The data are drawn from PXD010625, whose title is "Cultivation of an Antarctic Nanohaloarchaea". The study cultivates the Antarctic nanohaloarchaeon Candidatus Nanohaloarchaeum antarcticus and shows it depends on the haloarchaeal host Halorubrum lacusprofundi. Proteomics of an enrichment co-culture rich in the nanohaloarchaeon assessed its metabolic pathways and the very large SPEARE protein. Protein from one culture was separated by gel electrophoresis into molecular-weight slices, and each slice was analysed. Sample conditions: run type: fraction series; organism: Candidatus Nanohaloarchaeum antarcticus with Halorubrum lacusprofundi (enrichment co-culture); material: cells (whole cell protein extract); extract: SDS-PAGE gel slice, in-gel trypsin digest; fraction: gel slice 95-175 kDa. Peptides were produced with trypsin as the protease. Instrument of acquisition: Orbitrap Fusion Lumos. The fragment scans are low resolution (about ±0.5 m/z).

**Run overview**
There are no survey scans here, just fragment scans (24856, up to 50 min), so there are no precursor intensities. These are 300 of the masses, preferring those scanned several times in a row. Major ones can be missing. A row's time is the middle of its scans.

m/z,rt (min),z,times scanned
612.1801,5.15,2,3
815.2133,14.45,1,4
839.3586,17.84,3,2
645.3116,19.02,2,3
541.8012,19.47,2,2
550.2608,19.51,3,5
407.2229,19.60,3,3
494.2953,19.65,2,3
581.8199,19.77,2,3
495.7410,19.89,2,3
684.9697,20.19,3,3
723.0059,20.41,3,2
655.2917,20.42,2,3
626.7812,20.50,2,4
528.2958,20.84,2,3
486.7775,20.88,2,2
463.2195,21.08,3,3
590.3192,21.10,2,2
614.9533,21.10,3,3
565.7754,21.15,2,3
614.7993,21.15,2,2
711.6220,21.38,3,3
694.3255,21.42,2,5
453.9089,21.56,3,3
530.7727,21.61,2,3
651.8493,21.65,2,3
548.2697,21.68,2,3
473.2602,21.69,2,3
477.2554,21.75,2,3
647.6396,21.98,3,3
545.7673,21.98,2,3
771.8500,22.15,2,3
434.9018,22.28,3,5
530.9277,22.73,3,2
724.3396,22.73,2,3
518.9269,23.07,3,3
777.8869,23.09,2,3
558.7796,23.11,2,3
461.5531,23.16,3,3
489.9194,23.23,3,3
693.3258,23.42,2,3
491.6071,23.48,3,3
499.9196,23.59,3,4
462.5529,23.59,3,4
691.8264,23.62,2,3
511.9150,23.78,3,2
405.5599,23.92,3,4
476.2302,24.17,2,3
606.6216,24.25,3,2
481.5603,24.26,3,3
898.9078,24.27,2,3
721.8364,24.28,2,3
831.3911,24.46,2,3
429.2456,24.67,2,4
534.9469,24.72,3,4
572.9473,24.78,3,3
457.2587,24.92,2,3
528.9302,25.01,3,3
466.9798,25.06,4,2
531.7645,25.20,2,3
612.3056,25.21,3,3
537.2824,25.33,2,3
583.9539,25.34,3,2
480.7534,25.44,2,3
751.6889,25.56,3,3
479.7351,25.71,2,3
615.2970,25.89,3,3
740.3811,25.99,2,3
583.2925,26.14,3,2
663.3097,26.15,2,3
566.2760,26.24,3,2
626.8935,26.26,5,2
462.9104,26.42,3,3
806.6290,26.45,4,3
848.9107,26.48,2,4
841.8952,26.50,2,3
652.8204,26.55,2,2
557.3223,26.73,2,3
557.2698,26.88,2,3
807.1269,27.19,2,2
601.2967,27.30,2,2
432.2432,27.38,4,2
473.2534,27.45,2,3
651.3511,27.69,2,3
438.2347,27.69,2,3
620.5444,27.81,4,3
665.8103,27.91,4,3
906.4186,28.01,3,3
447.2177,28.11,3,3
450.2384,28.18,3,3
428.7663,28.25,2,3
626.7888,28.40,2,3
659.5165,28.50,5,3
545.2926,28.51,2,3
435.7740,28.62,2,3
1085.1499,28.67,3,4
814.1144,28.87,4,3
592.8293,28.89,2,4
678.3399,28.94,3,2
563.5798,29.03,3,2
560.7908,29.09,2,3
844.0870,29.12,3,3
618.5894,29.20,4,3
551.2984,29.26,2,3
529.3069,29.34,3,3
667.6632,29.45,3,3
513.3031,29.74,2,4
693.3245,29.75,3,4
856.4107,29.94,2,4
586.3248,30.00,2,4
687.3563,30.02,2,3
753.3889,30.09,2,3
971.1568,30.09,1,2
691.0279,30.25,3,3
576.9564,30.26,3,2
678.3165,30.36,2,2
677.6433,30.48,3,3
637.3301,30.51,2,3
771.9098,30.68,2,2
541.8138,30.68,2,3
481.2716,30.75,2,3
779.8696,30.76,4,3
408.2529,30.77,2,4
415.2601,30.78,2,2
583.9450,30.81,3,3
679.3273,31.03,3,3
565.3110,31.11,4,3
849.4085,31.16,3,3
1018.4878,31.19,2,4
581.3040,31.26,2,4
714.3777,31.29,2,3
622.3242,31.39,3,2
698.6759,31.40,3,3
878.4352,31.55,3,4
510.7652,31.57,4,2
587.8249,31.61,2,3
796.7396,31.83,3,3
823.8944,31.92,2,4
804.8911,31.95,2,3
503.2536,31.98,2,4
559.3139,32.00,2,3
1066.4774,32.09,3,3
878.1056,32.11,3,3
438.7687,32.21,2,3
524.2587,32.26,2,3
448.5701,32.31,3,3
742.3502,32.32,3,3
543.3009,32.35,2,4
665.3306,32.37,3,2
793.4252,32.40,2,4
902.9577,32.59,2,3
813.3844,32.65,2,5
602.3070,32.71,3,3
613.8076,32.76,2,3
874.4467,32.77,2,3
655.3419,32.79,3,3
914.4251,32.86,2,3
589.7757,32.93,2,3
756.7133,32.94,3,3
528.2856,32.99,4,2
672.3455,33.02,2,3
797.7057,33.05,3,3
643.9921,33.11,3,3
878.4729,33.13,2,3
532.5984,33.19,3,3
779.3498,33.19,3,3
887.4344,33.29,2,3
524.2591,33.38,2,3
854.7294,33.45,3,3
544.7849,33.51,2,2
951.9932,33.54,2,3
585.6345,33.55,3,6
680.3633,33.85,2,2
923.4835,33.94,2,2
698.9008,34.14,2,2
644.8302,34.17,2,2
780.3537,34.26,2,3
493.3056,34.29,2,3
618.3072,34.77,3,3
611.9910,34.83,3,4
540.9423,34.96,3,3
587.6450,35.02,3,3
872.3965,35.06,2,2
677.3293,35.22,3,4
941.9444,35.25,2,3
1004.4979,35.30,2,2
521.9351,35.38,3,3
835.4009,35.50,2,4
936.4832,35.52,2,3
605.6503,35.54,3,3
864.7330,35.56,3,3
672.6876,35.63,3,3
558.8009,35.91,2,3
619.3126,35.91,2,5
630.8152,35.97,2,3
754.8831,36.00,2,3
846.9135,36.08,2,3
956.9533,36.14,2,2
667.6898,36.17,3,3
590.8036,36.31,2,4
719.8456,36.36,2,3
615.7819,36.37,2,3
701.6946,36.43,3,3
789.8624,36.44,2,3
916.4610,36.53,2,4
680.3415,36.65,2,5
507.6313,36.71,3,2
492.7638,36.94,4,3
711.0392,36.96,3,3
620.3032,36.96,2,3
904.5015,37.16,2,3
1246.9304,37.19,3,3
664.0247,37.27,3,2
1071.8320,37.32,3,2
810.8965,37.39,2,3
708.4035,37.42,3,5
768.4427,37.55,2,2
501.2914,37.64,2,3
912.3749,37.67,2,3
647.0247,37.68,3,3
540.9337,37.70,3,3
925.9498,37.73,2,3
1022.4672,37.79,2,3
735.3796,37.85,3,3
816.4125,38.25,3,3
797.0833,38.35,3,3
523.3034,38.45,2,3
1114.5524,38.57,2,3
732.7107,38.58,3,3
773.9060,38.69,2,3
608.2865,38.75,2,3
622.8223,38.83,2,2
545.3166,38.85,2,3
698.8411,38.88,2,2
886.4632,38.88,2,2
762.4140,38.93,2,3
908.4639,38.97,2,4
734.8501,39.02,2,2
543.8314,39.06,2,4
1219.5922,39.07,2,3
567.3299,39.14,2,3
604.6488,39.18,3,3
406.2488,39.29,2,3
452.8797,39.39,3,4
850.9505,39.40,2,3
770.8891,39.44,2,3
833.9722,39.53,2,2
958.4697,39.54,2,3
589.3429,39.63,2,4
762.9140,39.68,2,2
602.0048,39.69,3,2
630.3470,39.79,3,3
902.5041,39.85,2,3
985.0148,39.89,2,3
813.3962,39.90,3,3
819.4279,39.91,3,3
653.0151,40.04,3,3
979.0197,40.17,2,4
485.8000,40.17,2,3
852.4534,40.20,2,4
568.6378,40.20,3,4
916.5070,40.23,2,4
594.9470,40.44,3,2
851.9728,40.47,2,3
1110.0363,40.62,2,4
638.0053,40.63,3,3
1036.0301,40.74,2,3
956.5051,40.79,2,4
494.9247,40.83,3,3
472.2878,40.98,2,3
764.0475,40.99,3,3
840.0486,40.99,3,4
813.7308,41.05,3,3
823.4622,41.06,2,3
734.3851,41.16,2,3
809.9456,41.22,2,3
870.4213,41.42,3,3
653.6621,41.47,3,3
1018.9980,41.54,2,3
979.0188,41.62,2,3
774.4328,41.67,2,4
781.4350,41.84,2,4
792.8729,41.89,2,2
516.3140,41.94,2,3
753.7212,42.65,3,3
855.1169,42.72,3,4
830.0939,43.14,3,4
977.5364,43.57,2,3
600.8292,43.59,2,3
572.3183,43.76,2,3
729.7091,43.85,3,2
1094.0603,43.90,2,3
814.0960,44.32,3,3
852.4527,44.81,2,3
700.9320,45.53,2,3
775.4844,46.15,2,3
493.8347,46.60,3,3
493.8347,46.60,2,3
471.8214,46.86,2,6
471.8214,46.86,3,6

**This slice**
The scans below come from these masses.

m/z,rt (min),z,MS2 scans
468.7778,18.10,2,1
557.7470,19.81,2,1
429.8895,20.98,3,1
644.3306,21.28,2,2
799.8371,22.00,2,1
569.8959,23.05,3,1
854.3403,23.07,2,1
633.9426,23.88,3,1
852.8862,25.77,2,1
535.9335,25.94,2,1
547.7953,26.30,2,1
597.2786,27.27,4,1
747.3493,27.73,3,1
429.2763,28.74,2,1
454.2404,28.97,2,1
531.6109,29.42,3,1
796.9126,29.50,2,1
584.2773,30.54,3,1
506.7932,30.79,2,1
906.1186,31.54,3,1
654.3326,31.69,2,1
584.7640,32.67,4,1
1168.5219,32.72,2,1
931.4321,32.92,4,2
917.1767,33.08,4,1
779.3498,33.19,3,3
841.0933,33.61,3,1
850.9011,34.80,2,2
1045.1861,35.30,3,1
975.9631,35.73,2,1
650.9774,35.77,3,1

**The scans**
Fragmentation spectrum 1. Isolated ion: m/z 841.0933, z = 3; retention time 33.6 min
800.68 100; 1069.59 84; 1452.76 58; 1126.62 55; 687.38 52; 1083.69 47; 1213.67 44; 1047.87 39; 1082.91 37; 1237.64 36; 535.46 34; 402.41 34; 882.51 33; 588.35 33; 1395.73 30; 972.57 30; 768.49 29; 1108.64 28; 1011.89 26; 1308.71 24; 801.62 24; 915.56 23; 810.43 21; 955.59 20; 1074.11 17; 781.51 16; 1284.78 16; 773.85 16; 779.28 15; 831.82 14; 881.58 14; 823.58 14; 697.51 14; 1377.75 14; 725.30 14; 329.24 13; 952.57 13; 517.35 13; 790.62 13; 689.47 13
Peak annotations: {"a4": 329.24, "y4": 402.41, "y5": 517.35, "y11^2": 535.46, "y6": 588.35, "y7": 687.38, "b14-18^2": 689.47, "b8": 768.49, "y24^3": 779.28, "y8": 800.68, "y8 13C": 801.62, "b9": 882.51, "y9": 915.56, "y19^2": 955.59, "y10": 972.57, "y20^2": 1011.89, "y21^2": 1047.87, "y11": 1069.59, "y22-18^2": 1074.11, "y22^2": 1082.91, "b11 or y12-18": 1108.64, "y12": 1126.62, "y13": 1213.67, "b12": 1237.64, "y14": 1284.78, "b13": 1308.71, "b14-18": 1377.75, "b14": 1395.73, "b15": 1452.76}
First choice: ADGLAALRNPEEASGPGDLVADGGLR
Est. probability: 0.99

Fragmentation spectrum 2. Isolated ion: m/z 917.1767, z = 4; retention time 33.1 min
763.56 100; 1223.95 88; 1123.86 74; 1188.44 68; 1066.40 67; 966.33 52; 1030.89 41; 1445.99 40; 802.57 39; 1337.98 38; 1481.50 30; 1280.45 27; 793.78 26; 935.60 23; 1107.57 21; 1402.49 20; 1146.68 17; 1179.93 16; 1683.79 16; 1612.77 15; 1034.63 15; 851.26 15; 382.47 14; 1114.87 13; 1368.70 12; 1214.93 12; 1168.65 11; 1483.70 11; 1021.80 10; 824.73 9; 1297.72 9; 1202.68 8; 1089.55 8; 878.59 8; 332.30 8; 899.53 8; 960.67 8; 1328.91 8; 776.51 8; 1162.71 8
Peak annotations: {"y6^2 or b5-18": 382.47, "y6": 763.56, "b9": 776.51, "y14^2": 793.78, "y15^2": 851.26, "y7": 878.59, "y8": 935.60, "y17^2": 966.33, "y18-18^2": 1021.80, "y18^2": 1030.89, "y9": 1034.63, "y19^2": 1066.40, "b12-18": 1089.55, "b12": 1107.57, "y20-18^2": 1114.87, "y20^2": 1123.86, "y10": 1162.71, "y21^2": 1188.44, "b13-18": 1202.68, "y22-18^2": 1214.93, "y22^2": 1223.95, "y23^2": 1280.45, "y24-18^2": 1328.91, "y24^2": 1337.98, "y25^2": 1402.49, "y26^2": 1445.99, "y27^2": 1481.50}
First choice: DGLGGASFASEDLAEDAETEDRPAVQVGDPYAEKR
Est. probability: 0.99

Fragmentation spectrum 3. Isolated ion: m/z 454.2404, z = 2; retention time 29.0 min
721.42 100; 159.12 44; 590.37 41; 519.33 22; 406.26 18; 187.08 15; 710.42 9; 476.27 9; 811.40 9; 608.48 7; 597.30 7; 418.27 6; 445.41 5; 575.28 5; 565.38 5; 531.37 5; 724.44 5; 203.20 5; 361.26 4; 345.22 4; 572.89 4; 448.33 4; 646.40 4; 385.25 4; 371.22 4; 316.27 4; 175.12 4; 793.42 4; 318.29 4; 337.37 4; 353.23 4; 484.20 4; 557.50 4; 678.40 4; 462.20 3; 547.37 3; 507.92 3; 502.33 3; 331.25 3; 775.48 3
Peak annotations: {"a2": 159.12, "b2": 187.08, "b3": 318.29, "b4-18": 371.22, "y3": 406.26, "precursor-18^2": 445.41, "b5-18": 484.20, "y4": 519.33, "y5": 590.37, "y6": 721.42}
First choice: SVMAIC[+57.0215]VK
Est. probability: 0.85
Also possible: other 0.15

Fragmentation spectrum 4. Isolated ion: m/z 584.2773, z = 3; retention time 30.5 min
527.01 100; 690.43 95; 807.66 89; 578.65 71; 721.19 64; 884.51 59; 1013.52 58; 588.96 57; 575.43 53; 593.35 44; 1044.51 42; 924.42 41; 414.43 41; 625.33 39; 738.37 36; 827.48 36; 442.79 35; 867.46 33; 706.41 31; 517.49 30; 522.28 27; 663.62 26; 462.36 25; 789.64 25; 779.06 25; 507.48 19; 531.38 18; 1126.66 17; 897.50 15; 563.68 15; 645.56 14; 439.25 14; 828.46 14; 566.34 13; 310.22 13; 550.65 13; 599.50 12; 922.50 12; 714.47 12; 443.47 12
Peak annotations: {"b3": 310.22, "y7^2": 414.43, "b4": 439.25, "y8^2": 442.79, "y4": 462.36, "y9^2": 507.48, "b9-18^2": 522.28, "b9^2": 531.38, "y10^2": 563.68, "y5": 575.43, "precursor-18^3": 578.65, "b10^2": 588.96, "b5": 625.33, "b11^2": 645.56, "y6": 690.43, "y12^2": 721.19, "b6": 738.37, "y13^2": 779.06, "y14^2": 807.66, "y7": 827.48, "y7 13C": 828.46, "b7": 867.46, "y8": 884.51, "b8": 924.42, "y9": 1013.52, "y10": 1126.66}
First choice: HGDEWLEGHDLSSLR
Est. probability: 0.99

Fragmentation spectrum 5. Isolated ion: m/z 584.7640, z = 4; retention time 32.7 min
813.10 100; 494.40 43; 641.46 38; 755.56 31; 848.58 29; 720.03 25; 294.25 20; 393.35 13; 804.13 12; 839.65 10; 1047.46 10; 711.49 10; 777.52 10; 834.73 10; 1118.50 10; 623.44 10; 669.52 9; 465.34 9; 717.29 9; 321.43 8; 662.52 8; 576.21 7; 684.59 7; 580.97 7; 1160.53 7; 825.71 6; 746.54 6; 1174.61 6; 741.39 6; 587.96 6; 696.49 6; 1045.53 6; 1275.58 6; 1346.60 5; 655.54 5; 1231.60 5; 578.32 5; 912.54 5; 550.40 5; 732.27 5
Peak annotations: {"y2": 294.25, "y5^2": 321.43, "y3": 393.35, "b4": 465.34, "y4": 494.40, "a5": 550.40, "b5": 578.32, "b10^2": 587.96, "y5-18": 623.44, "y5": 641.46, "b11^2": 669.52, "y18-18^3": 711.49, "b13-18^2": 746.54, "b13^2": 755.56, "b14-18^2": 804.13, "b14^2": 813.10, "b15-18^2": 839.65, "b15^2": 848.58, "b8-18": 912.54, "b9": 1045.53, "b10": 1174.61}
First choice: ADYDLSKHDEYGDDAFTVFK
Est. probability: 0.99

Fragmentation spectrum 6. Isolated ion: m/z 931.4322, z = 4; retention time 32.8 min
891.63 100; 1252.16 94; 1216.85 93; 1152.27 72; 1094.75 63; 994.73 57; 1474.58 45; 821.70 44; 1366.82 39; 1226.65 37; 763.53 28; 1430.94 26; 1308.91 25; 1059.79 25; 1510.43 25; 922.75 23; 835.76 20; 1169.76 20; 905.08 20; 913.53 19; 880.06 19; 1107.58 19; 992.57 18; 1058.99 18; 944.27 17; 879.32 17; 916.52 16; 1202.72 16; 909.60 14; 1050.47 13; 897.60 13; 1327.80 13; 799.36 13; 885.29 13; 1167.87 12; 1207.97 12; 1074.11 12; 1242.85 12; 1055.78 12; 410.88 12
Peak annotations: {"y6": 763.53, "y16^2": 944.27, "y8 or b11": 992.57, "y17^2": 994.73, "y18^2": 1058.99, "y19^2": 1094.75, "b12": 1107.58, "y20^2": 1152.27, "b23^2": 1167.87, "y10-17 or b13-18": 1202.72, "y21^2": 1216.85, "y22^2": 1252.16, "y23^2": 1308.91, "y25^2": 1430.94, "y26^2": 1474.58}
First choice: DGLGGASFASEDLAEDAETEDRPAVQVGD[+57.0215]PYAEKR
Est. probability: 0.35
Also possible: DGLGGASFASEDLAEDAETEDRPAVQVGDPYAE[+57.0215]KR 0.25; DGLGGASFASEDLAEDAETEDRPAVQVGDPYAEK[+57.0215]R 0.10; other 0.30
The doubt is over which residue is modified.

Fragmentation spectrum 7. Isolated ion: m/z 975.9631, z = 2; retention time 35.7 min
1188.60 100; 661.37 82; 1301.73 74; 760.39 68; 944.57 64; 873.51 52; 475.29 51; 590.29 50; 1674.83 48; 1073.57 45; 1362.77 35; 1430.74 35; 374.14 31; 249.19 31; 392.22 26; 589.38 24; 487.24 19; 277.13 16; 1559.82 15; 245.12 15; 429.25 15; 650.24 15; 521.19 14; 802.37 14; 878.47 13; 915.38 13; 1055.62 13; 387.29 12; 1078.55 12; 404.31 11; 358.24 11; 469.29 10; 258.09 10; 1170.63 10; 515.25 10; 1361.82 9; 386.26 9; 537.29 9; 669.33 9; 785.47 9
Peak annotations: {"a2": 249.19, "y2-18": 258.09, "b2": 277.13, "b3-18": 374.14, "y3-18": 386.26, "y3-17": 387.29, "b3": 392.22, "y3": 404.31, "y4": 475.29, "b4": 521.19, "y10^2": 537.29, "y5": 590.29, "b5": 650.24, "y6": 661.37, "y7": 760.39, "y8": 873.51, "b7": 878.47, "y9": 944.57, "y10-18": 1055.62, "y10": 1073.57, "b9": 1078.55, "y11-18": 1170.63, "y11": 1188.60, "y12": 1301.73, "b12": 1361.82, "y13": 1430.74, "y14": 1559.82, "y15": 1674.83}
First choice: YLDEELDEALVADAQEK
Est. probability: 0.99

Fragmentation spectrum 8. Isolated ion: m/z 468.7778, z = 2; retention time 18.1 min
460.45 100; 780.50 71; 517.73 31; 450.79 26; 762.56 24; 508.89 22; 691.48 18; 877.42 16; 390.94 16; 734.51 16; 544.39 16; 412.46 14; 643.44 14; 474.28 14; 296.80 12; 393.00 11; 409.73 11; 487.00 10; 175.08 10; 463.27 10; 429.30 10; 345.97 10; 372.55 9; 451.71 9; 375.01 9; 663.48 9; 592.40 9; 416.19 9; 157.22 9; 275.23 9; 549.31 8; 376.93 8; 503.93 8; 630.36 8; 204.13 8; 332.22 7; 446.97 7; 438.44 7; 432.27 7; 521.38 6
Peak annotations: {"y1-18": 157.22, "y1": 175.08, "b6^2": 296.80, "y8^2": 390.94, "y4": 416.19, "b5": 521.38, "y6": 544.39, "b6": 592.40, "y7": 643.44, "a7": 663.48, "b7": 691.48, "a8": 734.51, "b8": 762.56, "y8": 780.50}
First choice: RHVAGAVAR
Est. probability: 0.99

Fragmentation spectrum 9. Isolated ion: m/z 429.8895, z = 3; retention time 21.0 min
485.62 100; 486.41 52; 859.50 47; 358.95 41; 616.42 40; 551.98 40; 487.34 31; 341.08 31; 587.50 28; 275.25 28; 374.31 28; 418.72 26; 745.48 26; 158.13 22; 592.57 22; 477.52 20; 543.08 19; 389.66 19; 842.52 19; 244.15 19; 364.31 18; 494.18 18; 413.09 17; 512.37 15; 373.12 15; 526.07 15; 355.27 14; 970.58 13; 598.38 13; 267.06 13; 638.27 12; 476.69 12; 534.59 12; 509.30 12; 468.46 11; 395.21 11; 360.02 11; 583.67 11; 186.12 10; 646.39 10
Peak annotations: {"a2": 158.13, "b2": 186.12, "y2": 275.25, "y6-18^2": 364.31, "y6^2": 373.12, "y3": 374.31, "y4": 487.34, "y8^2": 494.18, "y9^2": 551.98, "y10^2": 587.50, "y5-18": 598.38, "y5": 616.42, "y6": 745.48, "y7-17": 842.52, "y7": 859.50, "y8-17": 970.58}
First choice: NADQNEELVKK
Est. probability: 0.80
Also possible: NADQNEEIVKK 0.20
These differ only by I and L, which have the same mass.

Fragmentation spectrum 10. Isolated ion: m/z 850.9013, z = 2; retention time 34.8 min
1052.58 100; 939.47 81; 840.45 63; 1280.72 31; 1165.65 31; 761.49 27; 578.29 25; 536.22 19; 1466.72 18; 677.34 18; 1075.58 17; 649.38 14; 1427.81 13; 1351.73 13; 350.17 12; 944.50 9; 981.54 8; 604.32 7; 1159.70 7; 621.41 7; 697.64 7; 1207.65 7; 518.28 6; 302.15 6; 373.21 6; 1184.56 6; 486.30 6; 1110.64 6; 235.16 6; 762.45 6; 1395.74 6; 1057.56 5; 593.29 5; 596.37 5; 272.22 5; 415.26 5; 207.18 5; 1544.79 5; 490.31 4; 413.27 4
Peak annotations: {"a2": 207.18, "b2": 235.16, "b3": 350.17, "b5-18": 518.28, "b5": 536.22, "y5": 578.29, "a6": 621.41, "b6": 649.38, "y6": 677.34, "b7": 762.45, "y7": 840.45, "y8": 939.47, "y9": 1052.58, "y10": 1165.65, "y11": 1280.72, "y12": 1351.73, "y13": 1466.72}
First choice: YADADIIVYVGC[+57.0215]GER
Est. probability: 0.99

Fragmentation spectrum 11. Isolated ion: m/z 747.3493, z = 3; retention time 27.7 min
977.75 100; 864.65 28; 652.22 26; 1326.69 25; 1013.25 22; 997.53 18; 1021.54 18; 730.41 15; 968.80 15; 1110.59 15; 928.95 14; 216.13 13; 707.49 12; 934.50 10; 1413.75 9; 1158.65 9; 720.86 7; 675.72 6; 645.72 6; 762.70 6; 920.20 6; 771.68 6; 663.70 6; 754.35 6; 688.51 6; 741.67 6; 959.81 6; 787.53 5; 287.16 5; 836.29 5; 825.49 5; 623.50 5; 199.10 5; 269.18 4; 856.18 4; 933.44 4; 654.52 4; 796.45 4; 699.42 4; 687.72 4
Peak annotations: {"b2-17": 199.10, "b2": 216.13, "b3-18": 269.18, "b3": 287.16, "y18^3": 652.22, "y19^3": 675.72, "b7": 699.42, "y13^2": 707.49, "precursor-18^3": 741.67, "y14^2": 771.68, "y7": 787.53, "y16^2": 864.65, "y17^2": 928.95, "y8": 934.50, "y18-18^2 or y18-17^2": 968.80, "y18^2": 977.75, "y19^2": 1013.25, "y9": 1021.54, "y10": 1158.65, "y12": 1326.69, "y13": 1413.75}
First choice: NTAPEGEQSPAHSFQQAVADR
Est. probability: 0.99

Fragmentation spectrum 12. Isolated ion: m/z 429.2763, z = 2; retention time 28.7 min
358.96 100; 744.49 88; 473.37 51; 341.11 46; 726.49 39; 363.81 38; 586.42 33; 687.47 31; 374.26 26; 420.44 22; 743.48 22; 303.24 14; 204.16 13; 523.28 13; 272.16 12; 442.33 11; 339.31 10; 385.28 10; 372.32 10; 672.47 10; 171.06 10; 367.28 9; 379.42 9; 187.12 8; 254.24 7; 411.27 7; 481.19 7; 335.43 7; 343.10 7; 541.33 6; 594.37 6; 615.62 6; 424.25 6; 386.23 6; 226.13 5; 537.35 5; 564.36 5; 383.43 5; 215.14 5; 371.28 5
Peak annotations: {"b2": 171.06, "y2-17": 187.12, "y2": 204.16, "b3-18": 254.24, "b3": 272.16, "y3": 303.24, "b4-18": 367.28, "y4": 374.26, "b4": 385.28, "precursor-18^2": 420.44, "y5": 473.37, "b6-18": 537.35, "y6": 586.42, "y7": 687.47, "y8": 744.49}
First choice: LGTLVAVGK
Est. probability: 0.99

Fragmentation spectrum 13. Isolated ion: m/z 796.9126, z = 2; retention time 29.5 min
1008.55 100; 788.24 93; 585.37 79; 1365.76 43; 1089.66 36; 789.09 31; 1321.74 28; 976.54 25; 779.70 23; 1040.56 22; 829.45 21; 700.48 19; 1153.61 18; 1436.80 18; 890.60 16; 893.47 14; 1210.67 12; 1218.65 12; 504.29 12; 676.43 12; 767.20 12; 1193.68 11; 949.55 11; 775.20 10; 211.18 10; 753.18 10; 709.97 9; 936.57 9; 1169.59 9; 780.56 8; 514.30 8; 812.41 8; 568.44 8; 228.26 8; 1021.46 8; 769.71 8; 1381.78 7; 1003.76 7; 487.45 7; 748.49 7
Peak annotations: {"b2-17": 211.18, "b2": 228.26, "b4-17": 487.45, "b4": 504.29, "y5": 514.30, "y6-17": 568.44, "y6": 585.37, "y7": 700.48, "b13^2": 709.97, "precursor-18^2": 788.24, "y8-17": 812.41, "y8": 829.45, "b7": 893.47, "y9": 976.54, "b8": 1008.55, "y10": 1089.66, "b11": 1193.68, "y11": 1218.65, "b12": 1321.74, "y12": 1365.76}
First choice: ARFELFEDAGGKPR
Est. probability: 0.99

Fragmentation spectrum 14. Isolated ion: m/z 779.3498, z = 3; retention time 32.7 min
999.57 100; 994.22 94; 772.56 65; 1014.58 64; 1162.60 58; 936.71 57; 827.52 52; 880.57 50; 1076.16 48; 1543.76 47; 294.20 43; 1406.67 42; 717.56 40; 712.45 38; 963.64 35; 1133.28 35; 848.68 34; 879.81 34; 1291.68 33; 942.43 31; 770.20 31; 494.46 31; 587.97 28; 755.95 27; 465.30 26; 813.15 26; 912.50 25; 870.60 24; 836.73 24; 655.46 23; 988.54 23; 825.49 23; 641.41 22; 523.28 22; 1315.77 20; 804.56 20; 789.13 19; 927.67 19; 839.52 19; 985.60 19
Same neutral mass as scan 5, in a different charge state and at about the same time. Shared peaks include scan 5's b4, b10^2, b14^2, b15^2, y2, y4 and y5.
Peak annotations: {"y2": 294.20, "b4": 465.30, "y4": 494.46, "b9^2": 523.28, "b10^2": 587.97, "y5": 641.41, "y6": 712.45, "y18^3": 717.56, "y13^2": 772.56, "b14^2": 813.15, "y7": 827.52, "y14^2": 836.73, "b15-18^2": 839.52, "b15^2": 848.68, "y15^2": 879.81, "b8-18": 912.50, "y16-18^2": 927.67, "y16^2": 936.71, "y8": 942.43, "b17-18^2": 963.64, "y17^2": 994.22, "y9": 999.57, "y19^2": 1133.28, "y10": 1162.60, "y11": 1291.68, "y12": 1406.67, "y13": 1543.76}
First choice: ADYDLSKHDEYGDDAFTVFK
Est. probability: 0.99

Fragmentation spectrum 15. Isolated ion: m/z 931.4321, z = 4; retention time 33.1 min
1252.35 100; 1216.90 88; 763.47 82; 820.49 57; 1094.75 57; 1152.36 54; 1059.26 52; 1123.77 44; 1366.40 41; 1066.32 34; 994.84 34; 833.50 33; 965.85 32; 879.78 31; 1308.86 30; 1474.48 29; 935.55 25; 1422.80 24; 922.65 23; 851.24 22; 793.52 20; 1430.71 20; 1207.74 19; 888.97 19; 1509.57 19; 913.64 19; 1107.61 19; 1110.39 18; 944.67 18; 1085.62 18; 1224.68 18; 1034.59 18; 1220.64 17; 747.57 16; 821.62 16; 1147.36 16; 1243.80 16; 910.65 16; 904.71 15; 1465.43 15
Peak annotations: {"y6": 763.47, "y14^2": 793.52, "y15^2": 851.24, "y8": 935.55, "y17^2": 965.85, "y9": 1034.59, "y18^2": 1059.26, "y19^2": 1094.75, "b12": 1107.61, "b22^2": 1147.36, "y20^2": 1152.36, "y21-18^2": 1207.74, "y21^2": 1216.90, "b13": 1220.64, "y22^2": 1252.35, "y23^2": 1308.86, "y24^2": 1366.40, "y25^2": 1430.71, "y26^2": 1474.48, "y27^2": 1509.57}
First choice: DGLGGASFASEDLAEDAE[+57.0215]TEDRPAVQVGDPYAEKR
Est. probability: 0.30
Also possible: DGLGGASFASEDLAEDAETED[+57.0215]RPAVQVGDPYAEKR 0.15; DGLGGASFASEDLAEDAETE[+57.0215]DRPAVQVGDPYAEKR 0.15; other 0.40
The doubt is over which residue is modified.

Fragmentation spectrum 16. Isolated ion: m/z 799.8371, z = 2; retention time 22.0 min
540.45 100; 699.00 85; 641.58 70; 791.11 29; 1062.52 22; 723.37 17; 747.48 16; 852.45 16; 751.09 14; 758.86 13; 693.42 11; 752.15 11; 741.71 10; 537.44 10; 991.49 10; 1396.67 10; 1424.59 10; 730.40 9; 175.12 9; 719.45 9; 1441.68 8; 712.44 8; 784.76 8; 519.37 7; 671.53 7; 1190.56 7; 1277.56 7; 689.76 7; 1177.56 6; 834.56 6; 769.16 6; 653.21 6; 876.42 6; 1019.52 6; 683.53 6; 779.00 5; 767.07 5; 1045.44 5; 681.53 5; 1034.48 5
Peak annotations: {"a2 or y1": 175.12, "y4-18": 519.37, "y4": 537.44, "y9^2": 540.45, "y11^2": 641.58, "y12-18^2": 689.76, "y12^2": 699.00, "a7": 719.45, "y6": 723.37, "b7-17": 730.40, "b7 or y13-18^2": 747.48, "precursor-18^2": 791.11, "y7-18": 834.56, "y7": 852.45, "b8": 876.42, "y8-17": 991.49, "a10": 1034.48, "b10-17": 1045.44, "b10 or y9-17": 1062.52, "y10-17": 1177.56, "b11": 1190.56, "b12": 1277.56, "y12": 1396.67, "b13": 1424.59}
First choice: SDDSDAREGEQSFR
Est. probability: 0.99

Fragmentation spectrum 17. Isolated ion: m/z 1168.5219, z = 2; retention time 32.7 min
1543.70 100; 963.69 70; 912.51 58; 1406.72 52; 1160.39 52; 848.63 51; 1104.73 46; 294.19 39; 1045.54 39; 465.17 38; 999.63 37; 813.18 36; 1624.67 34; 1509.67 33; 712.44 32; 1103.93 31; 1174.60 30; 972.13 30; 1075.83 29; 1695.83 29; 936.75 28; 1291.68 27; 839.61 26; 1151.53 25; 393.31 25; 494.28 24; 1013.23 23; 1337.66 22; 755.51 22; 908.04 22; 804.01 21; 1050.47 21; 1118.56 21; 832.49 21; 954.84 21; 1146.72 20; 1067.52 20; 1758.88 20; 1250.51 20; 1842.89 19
The same neutral mass as scan 14, at another charge and at about the same time. Recurring here: that scan's y2, y4, y6, y9, y11, y12, y13 and y16^2.
Peak annotations: {"y2": 294.19, "y3": 393.31, "b4": 465.17, "y4": 494.28, "y6": 712.44, "b13^2": 755.51, "b14-18^2": 804.01, "b14^2": 813.18, "b15^2": 848.63, "b8-18": 912.51, "y16^2": 936.75, "y9": 999.63, "b9": 1045.54, "y18^2": 1075.83, "precursor-17^2": 1160.39, "b10": 1174.60, "y11": 1291.68, "b11": 1337.66, "y12": 1406.72, "b13": 1509.67, "y13": 1543.70, "b14": 1624.67, "b15": 1695.83, "y15": 1758.88, "b16": 1842.89}
First choice: ADYDLSKHDEYGDDAFTVFK
Est. probability: 0.99

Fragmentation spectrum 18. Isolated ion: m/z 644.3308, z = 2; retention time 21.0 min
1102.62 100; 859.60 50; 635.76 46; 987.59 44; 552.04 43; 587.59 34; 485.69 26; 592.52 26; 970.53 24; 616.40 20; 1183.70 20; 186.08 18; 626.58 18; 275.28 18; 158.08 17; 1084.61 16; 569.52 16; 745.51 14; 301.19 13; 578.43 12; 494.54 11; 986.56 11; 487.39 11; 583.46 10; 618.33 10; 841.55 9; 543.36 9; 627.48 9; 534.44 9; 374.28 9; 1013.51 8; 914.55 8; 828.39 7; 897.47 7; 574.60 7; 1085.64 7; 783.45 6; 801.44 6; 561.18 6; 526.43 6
Peak annotations: {"a2": 158.08, "b2": 186.08, "y2": 275.28, "b3": 301.19, "y3": 374.28, "y4": 487.39, "y8^2": 494.54, "b5-17": 526.43, "y9^2": 552.04, "y10-18^2": 578.43, "y10^2": 587.59, "y5": 616.40, "precursor-18^2": 635.76, "y6": 745.51, "b7-18": 783.45, "b7": 801.44, "y7-18": 841.55, "y7": 859.60, "b8-17": 897.47, "b8": 914.55, "y8-17": 970.53, "y8": 987.59, "b9": 1013.51, "y9-18": 1084.61, "y9": 1102.62}
First choice: NADQNEELVKK
Est. probability: 0.80
Also possible: NADQNEEIVKK 0.20
These differ only by I and L, which have the same mass.

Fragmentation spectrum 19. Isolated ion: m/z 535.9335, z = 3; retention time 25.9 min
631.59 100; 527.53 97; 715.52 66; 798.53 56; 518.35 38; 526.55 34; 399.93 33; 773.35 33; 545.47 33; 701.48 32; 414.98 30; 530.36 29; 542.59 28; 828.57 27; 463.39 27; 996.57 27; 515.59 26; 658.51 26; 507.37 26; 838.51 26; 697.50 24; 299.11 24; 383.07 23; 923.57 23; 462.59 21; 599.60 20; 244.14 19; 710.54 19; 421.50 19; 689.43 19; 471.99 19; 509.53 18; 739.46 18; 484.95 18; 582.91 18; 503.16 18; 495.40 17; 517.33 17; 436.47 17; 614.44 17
Peak annotations: {"b3": 244.14, "b9-18^2": 414.98, "y12^3": 421.50, "y8^2": 462.59, "y11^2": 582.91, "y12^2": 631.59, "y14^2": 710.54, "y8": 923.57}
First choice: ADGTPAAVYDRGDLGK
Est. probability: 0.90

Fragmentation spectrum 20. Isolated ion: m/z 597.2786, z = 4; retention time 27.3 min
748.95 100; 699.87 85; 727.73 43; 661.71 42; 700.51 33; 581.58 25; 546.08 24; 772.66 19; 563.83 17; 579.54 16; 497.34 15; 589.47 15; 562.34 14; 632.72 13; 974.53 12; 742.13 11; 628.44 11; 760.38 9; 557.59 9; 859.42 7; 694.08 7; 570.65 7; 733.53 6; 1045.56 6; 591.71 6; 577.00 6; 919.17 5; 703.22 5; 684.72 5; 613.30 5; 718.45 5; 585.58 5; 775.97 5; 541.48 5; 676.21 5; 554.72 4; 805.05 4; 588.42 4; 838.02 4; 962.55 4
Peak annotations: nothing assigned
First choice: unknown

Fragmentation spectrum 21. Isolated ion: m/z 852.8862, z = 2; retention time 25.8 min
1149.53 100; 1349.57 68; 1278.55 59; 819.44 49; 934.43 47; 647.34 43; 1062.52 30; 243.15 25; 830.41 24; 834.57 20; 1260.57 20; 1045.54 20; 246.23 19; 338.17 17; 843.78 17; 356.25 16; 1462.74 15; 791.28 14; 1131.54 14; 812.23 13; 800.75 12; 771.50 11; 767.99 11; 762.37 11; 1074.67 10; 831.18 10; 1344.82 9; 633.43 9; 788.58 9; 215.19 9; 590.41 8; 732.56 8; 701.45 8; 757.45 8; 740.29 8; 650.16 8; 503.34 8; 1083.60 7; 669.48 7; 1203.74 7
Peak annotations: {"a2": 215.19, "b2": 243.15, "y2": 246.23, "b3-18": 338.17, "b3": 356.25, "y5": 503.34, "y6": 590.41, "y7": 647.34, "y8": 762.37, "b7": 771.50, "y16^2": 788.58, "y9": 819.44, "precursor-18^2": 843.78, "y10": 934.43, "y11-17": 1045.54, "y11": 1062.52, "y12-18": 1131.54, "y12": 1149.53, "y13-18": 1260.57, "y13": 1278.55, "y14": 1349.57, "y15": 1462.74}
First choice: ELLAESQDGDGSAADAR
Est. probability: 0.99

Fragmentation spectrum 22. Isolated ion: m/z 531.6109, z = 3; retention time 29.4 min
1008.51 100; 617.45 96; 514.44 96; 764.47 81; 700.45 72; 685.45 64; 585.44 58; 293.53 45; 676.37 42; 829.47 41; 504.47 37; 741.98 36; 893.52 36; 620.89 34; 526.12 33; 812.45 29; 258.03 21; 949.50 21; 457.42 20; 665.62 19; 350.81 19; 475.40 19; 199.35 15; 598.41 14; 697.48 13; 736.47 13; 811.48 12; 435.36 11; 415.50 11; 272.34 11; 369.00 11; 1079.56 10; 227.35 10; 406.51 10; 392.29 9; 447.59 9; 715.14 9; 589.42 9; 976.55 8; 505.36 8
Same neutral mass as scan 13, at another charge and at about the same time. Shared peaks include scan 13's b4, b7, b8, y5, y6, y7, y8 and y9.
Peak annotations: {"y5^2": 258.03, "y2": 272.34, "y6^2": 293.53, "y7^2": 350.81, "y8-18^2": 406.51, "y8^2": 415.50, "b7^2": 447.59, "y4": 457.42, "b4": 504.47, "b4 13C": 505.36, "y5": 514.44, "y6": 585.44, "a5": 589.42, "b5": 617.45, "y7": 700.45, "a6": 736.47, "b6": 764.47, "y8-18": 811.48, "y8-17": 812.45, "y8": 829.47, "b7": 893.52, "y9": 976.55, "b8": 1008.51, "b9": 1079.56}
First choice: ARFELFEDAGGKPR
Est. probability: 0.99

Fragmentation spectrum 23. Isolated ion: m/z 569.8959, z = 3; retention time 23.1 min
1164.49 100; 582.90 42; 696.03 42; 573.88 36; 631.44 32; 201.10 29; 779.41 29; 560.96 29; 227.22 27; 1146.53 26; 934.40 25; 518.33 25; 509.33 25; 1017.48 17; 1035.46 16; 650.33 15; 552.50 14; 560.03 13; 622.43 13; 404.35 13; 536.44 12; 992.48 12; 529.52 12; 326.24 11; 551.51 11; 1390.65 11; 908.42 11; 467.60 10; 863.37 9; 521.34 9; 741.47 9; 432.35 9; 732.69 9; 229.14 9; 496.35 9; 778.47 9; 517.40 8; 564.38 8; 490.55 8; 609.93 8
Peak annotations: {"y2-18": 201.10, "b8^2": 432.35, "b9^2": 467.60, "b10-18^2": 509.33, "b10^2": 518.33, "b11-18^2": 573.88, "b11^2": 582.90, "b12-18^2": 622.43, "b12^2": 631.44, "b13^2": 696.03, "b8": 863.37, "b9": 934.40, "b10-18": 1017.48, "b10": 1035.46, "b11-18": 1146.53, "b11": 1164.49, "b13": 1390.65}
First choice: GDHEHGDDATEPEVEA
Est. probability: 0.90

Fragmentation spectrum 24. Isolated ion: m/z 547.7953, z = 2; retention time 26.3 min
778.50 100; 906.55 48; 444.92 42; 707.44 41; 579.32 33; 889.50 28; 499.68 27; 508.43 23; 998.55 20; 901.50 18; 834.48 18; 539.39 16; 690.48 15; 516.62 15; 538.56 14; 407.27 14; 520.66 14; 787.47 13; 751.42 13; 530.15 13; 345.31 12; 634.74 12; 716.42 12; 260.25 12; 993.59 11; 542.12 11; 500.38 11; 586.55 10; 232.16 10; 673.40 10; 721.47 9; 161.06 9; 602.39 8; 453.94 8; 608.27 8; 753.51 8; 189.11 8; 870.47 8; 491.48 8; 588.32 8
Peak annotations: {"a2": 161.06, "b2": 189.11, "y2": 260.25, "y3": 407.27, "y8-18^2": 444.92, "y8^2": 453.94, "y4": 508.43, "y5": 579.32, "y6": 707.44, "y7": 778.50, "y8-17": 889.50, "y8": 906.55, "y9": 993.59}
First choice: TSQAQATFIK
Est. probability: 0.99

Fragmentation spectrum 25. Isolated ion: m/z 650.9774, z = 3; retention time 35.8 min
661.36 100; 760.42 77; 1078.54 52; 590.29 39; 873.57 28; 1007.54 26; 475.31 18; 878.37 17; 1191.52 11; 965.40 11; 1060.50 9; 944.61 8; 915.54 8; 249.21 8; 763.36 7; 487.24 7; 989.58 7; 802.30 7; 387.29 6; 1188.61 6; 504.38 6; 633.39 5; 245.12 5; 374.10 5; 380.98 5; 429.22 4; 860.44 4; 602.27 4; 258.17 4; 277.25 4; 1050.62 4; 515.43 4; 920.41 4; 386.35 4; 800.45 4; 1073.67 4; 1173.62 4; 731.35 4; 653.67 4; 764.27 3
Same neutral mass as scan 7, at another charge and at about the same time. The peaks in common include that scan's y4, y5, y6, y7, y8, y9, y10 and y11.
Peak annotations: {"a2": 249.21, "y2-18": 258.17, "b2": 277.25, "y3-17": 387.29, "y4": 475.31, "b8^2": 504.38, "y5": 590.29, "y6": 661.36, "y7": 760.42, "b6": 763.36, "b6 13C": 764.27, "b7-18": 860.44, "y8": 873.57, "b7": 878.37, "y9": 944.61, "b8": 1007.54, "b9-18": 1060.50, "y10": 1073.67, "b9": 1078.54, "b10-18": 1173.62, "y11": 1188.61, "b10": 1191.52}
First choice: YLDEELDEALVADAQEK
Est. probability: 0.99

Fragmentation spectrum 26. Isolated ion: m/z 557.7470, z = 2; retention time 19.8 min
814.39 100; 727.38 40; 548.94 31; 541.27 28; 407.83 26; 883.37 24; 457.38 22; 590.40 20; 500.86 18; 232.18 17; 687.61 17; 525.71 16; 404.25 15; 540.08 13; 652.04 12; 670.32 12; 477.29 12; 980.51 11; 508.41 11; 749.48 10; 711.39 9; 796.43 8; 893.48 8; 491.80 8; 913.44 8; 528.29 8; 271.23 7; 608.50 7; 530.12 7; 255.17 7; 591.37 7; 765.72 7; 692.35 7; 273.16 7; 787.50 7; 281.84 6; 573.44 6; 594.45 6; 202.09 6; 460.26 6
Peak annotations: {"b3": 202.09, "y2": 232.18, "a4": 273.16, "y4": 404.25, "y8^2": 407.83, "y9^2": 457.38, "y10-18^2": 491.80, "y10^2": 500.86, "y5": 541.27, "precursor-18^2": 548.94, "y6": 670.32, "b8": 711.39, "y7": 727.38, "y8-18": 796.43, "y8": 814.39, "b10": 883.37, "y9": 913.44}
First choice: GGSVSGEHGDGR
Est. probability: 0.99

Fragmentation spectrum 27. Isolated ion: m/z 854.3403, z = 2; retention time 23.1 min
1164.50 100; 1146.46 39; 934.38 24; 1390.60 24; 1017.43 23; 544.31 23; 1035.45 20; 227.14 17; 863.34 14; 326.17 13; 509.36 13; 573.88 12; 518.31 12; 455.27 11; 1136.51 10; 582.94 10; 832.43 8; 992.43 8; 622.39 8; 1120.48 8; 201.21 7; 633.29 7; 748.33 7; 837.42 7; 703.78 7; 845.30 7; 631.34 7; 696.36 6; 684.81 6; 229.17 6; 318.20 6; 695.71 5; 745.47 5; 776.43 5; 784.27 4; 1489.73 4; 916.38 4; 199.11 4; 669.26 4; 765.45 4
The same neutral mass as scan 23, at another charge and at about the same time. Shared peaks include that scan's b9, b10, b10^2, b11, b11^2, b12^2, b13 and b13^2.
Peak annotations: {"y2-18": 201.21, "y3": 318.20, "b10-18^2": 509.36, "b10^2": 518.31, "y5": 544.31, "b11-18^2": 573.88, "b11^2": 582.94, "b12-18^2": 622.39, "b12^2": 631.34, "b6": 633.29, "b13^2": 695.71, "b14^2": 745.47, "b7": 748.33, "b8": 863.34, "b9-18": 916.38, "b9": 934.38, "b10-18": 1017.43, "b10": 1035.45, "a11": 1136.51, "b11-18": 1146.46, "b11": 1164.50, "b13": 1390.60, "b14": 1489.73}
First choice: GDHEHGDDATEPEVEA
Est. probability: 0.99

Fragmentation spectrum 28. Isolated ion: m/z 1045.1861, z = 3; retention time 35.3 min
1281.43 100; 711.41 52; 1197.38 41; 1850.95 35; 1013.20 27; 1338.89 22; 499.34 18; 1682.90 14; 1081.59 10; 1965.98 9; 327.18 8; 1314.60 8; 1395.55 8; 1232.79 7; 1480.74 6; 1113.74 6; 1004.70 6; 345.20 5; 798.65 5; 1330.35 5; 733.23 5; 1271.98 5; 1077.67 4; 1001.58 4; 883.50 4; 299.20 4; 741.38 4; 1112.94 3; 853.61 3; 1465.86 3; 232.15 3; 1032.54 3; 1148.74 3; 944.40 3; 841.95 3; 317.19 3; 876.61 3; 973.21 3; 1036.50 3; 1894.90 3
Peak annotations: {"b3": 232.15, "a4": 317.19, "b4-18": 327.18, "b4": 345.20, "y5": 499.34, "y7": 711.41, "b8": 741.38, "y23^3": 798.65, "y19^2": 1013.20, "y20^2": 1077.67, "y11": 1081.59, "y21^2": 1112.94, "y22^2": 1148.74, "y23^2": 1197.38, "y24^2": 1232.79, "y25^2": 1281.43, "y26^2": 1338.89, "y27^2": 1395.55, "y14": 1465.86}
First choice: SGSIIDPAPAAEPYSPDRIDAALDPDAGPVR
Est. probability: 0.90

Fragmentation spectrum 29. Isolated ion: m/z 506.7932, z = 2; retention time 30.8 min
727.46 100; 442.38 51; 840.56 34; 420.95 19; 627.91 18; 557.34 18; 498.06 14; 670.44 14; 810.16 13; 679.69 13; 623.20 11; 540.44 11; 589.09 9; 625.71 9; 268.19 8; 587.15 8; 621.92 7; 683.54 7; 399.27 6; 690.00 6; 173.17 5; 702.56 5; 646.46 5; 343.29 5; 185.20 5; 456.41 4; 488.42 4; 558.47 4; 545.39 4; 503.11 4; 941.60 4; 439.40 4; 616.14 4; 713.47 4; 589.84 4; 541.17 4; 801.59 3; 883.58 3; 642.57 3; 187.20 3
Peak annotations: {"b2": 173.17, "b3-18": 268.19, "b4": 343.29, "y8^2": 420.95, "y4": 442.38, "b5": 456.41, "precursor-18^2": 498.06, "y5": 557.34, "y5 13C": 558.47, "y6": 670.44, "y7": 727.46, "y8": 840.56, "y9": 941.60}
First choice: ATIGLDPGLR
Est. probability: 0.99

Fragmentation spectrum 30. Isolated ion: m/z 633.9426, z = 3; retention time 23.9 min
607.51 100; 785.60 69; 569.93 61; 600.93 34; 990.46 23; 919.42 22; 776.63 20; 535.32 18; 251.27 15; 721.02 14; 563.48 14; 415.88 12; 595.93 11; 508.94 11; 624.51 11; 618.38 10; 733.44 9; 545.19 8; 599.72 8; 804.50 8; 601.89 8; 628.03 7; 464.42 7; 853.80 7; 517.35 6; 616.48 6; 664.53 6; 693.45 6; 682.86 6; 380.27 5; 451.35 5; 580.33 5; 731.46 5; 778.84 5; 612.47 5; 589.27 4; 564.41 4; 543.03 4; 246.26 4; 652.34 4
Peak annotations: nothing assigned
First choice: none found

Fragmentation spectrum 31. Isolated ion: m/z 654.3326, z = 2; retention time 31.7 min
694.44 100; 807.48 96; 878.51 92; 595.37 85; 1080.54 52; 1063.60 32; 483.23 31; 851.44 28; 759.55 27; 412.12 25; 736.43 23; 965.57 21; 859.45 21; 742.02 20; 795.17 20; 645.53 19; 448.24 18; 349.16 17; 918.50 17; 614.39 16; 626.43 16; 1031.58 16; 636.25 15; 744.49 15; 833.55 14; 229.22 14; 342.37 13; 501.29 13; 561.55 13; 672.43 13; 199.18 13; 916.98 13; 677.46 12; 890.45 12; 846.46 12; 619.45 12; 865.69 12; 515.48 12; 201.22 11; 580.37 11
Peak annotations: {"y3": 349.16, "b4-18": 412.12, "y4": 448.24, "b5-18": 483.23, "b5": 501.29, "y5": 595.37, "b6": 614.39, "precursor-18^2": 645.53, "y6": 694.44, "y7": 807.48, "y8": 878.51, "y10": 1063.60}
First choice: EDGQALVFVSSR
Est. probability: 0.99

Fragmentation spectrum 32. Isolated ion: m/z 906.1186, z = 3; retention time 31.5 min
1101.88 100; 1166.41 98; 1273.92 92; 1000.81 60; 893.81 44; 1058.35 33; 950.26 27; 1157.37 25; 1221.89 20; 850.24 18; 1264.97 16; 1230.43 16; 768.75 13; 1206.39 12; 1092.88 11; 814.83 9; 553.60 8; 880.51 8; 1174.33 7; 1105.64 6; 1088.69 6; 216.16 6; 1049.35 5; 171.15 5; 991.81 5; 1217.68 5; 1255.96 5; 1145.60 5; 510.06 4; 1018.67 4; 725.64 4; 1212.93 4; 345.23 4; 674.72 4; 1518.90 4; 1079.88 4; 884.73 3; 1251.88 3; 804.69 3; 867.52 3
Peak annotations: {"b2": 171.15, "y10^2": 553.60, "y12^2": 674.72, "y14^2": 768.75, "y22-18^3 or y22-17^3": 814.83, "y15^2 or b16^2": 850.24, "y16^2": 893.81, "y17^2": 950.26, "y18^2": 1000.81, "y9": 1018.67, "y19^2 or b20^2": 1058.35, "y10-17": 1088.69, "y20-18^2 or y20-17^2": 1092.88, "y20^2": 1101.88, "y10": 1105.64, "y21-18^2": 1157.37, "y21^2": 1166.41, "y11-17": 1217.68, "y22^2": 1230.43, "y23-18^2 or y23-17^2": 1264.97, "y23^2": 1273.92, "y14-17": 1518.90}
First choice: AVSQESDTLSYSTIESPGYVGTIRR
Est. probability: 0.99

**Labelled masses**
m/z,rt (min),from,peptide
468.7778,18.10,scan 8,RHVAGAVAR
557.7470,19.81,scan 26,GGSVSGEHGDGR
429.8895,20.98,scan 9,NADQNEELVKK (I or L uncertain)
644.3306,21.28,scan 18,NADQNEELVKK (I or L uncertain)
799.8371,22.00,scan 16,SDDSDAREGEQSFR
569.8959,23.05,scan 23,GDHEHGDDATEPEVEA
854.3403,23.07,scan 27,GDHEHGDDATEPEVEA
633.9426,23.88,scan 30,not assigned
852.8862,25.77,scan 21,ELLAESQDGDGSAADAR
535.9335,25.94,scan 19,ADGTPAAVYDRGDLGK
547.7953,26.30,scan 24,TSQAQATFIK
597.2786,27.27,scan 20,not assigned
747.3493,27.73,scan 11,NTAPEGEQSPAHSFQQAVADR
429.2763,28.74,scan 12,LGTLVAVGK
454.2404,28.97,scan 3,SVMAIC[+57.0215]VK
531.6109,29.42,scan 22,ARFELFEDAGGKPR
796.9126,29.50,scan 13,ARFELFEDAGGKPR
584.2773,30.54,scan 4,HGDEWLEGHDLSSLR
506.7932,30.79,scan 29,ATIGLDPGLR
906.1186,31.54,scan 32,AVSQESDTLSYSTIESPGYVGTIRR
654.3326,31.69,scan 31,EDGQALVFVSSR
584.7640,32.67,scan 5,ADYDLSKHDEYGDDAFTVFK
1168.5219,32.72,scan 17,ADYDLSKHDEYGDDAFTVFK
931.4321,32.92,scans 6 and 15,DGLGGASFASEDLAEDAETEDRPAVQVGD[+57.0215]PYAEKR (only a guess)
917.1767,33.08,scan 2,DGLGGASFASEDLAEDAETEDRPAVQVGDPYAEKR
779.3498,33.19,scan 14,ADYDLSKHDEYGDDAFTVFK
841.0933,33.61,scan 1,ADGLAALRNPEEASGPGDLVADGGLR
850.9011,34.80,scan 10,YADADIIVYVGC[+57.0215]GER
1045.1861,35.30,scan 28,SGSIIDPAPAAEPYSPDRIDAALDPDAGPVR
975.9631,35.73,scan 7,YLDEELDEALVADAQEK
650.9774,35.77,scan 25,YLDEELDEALVADAQEK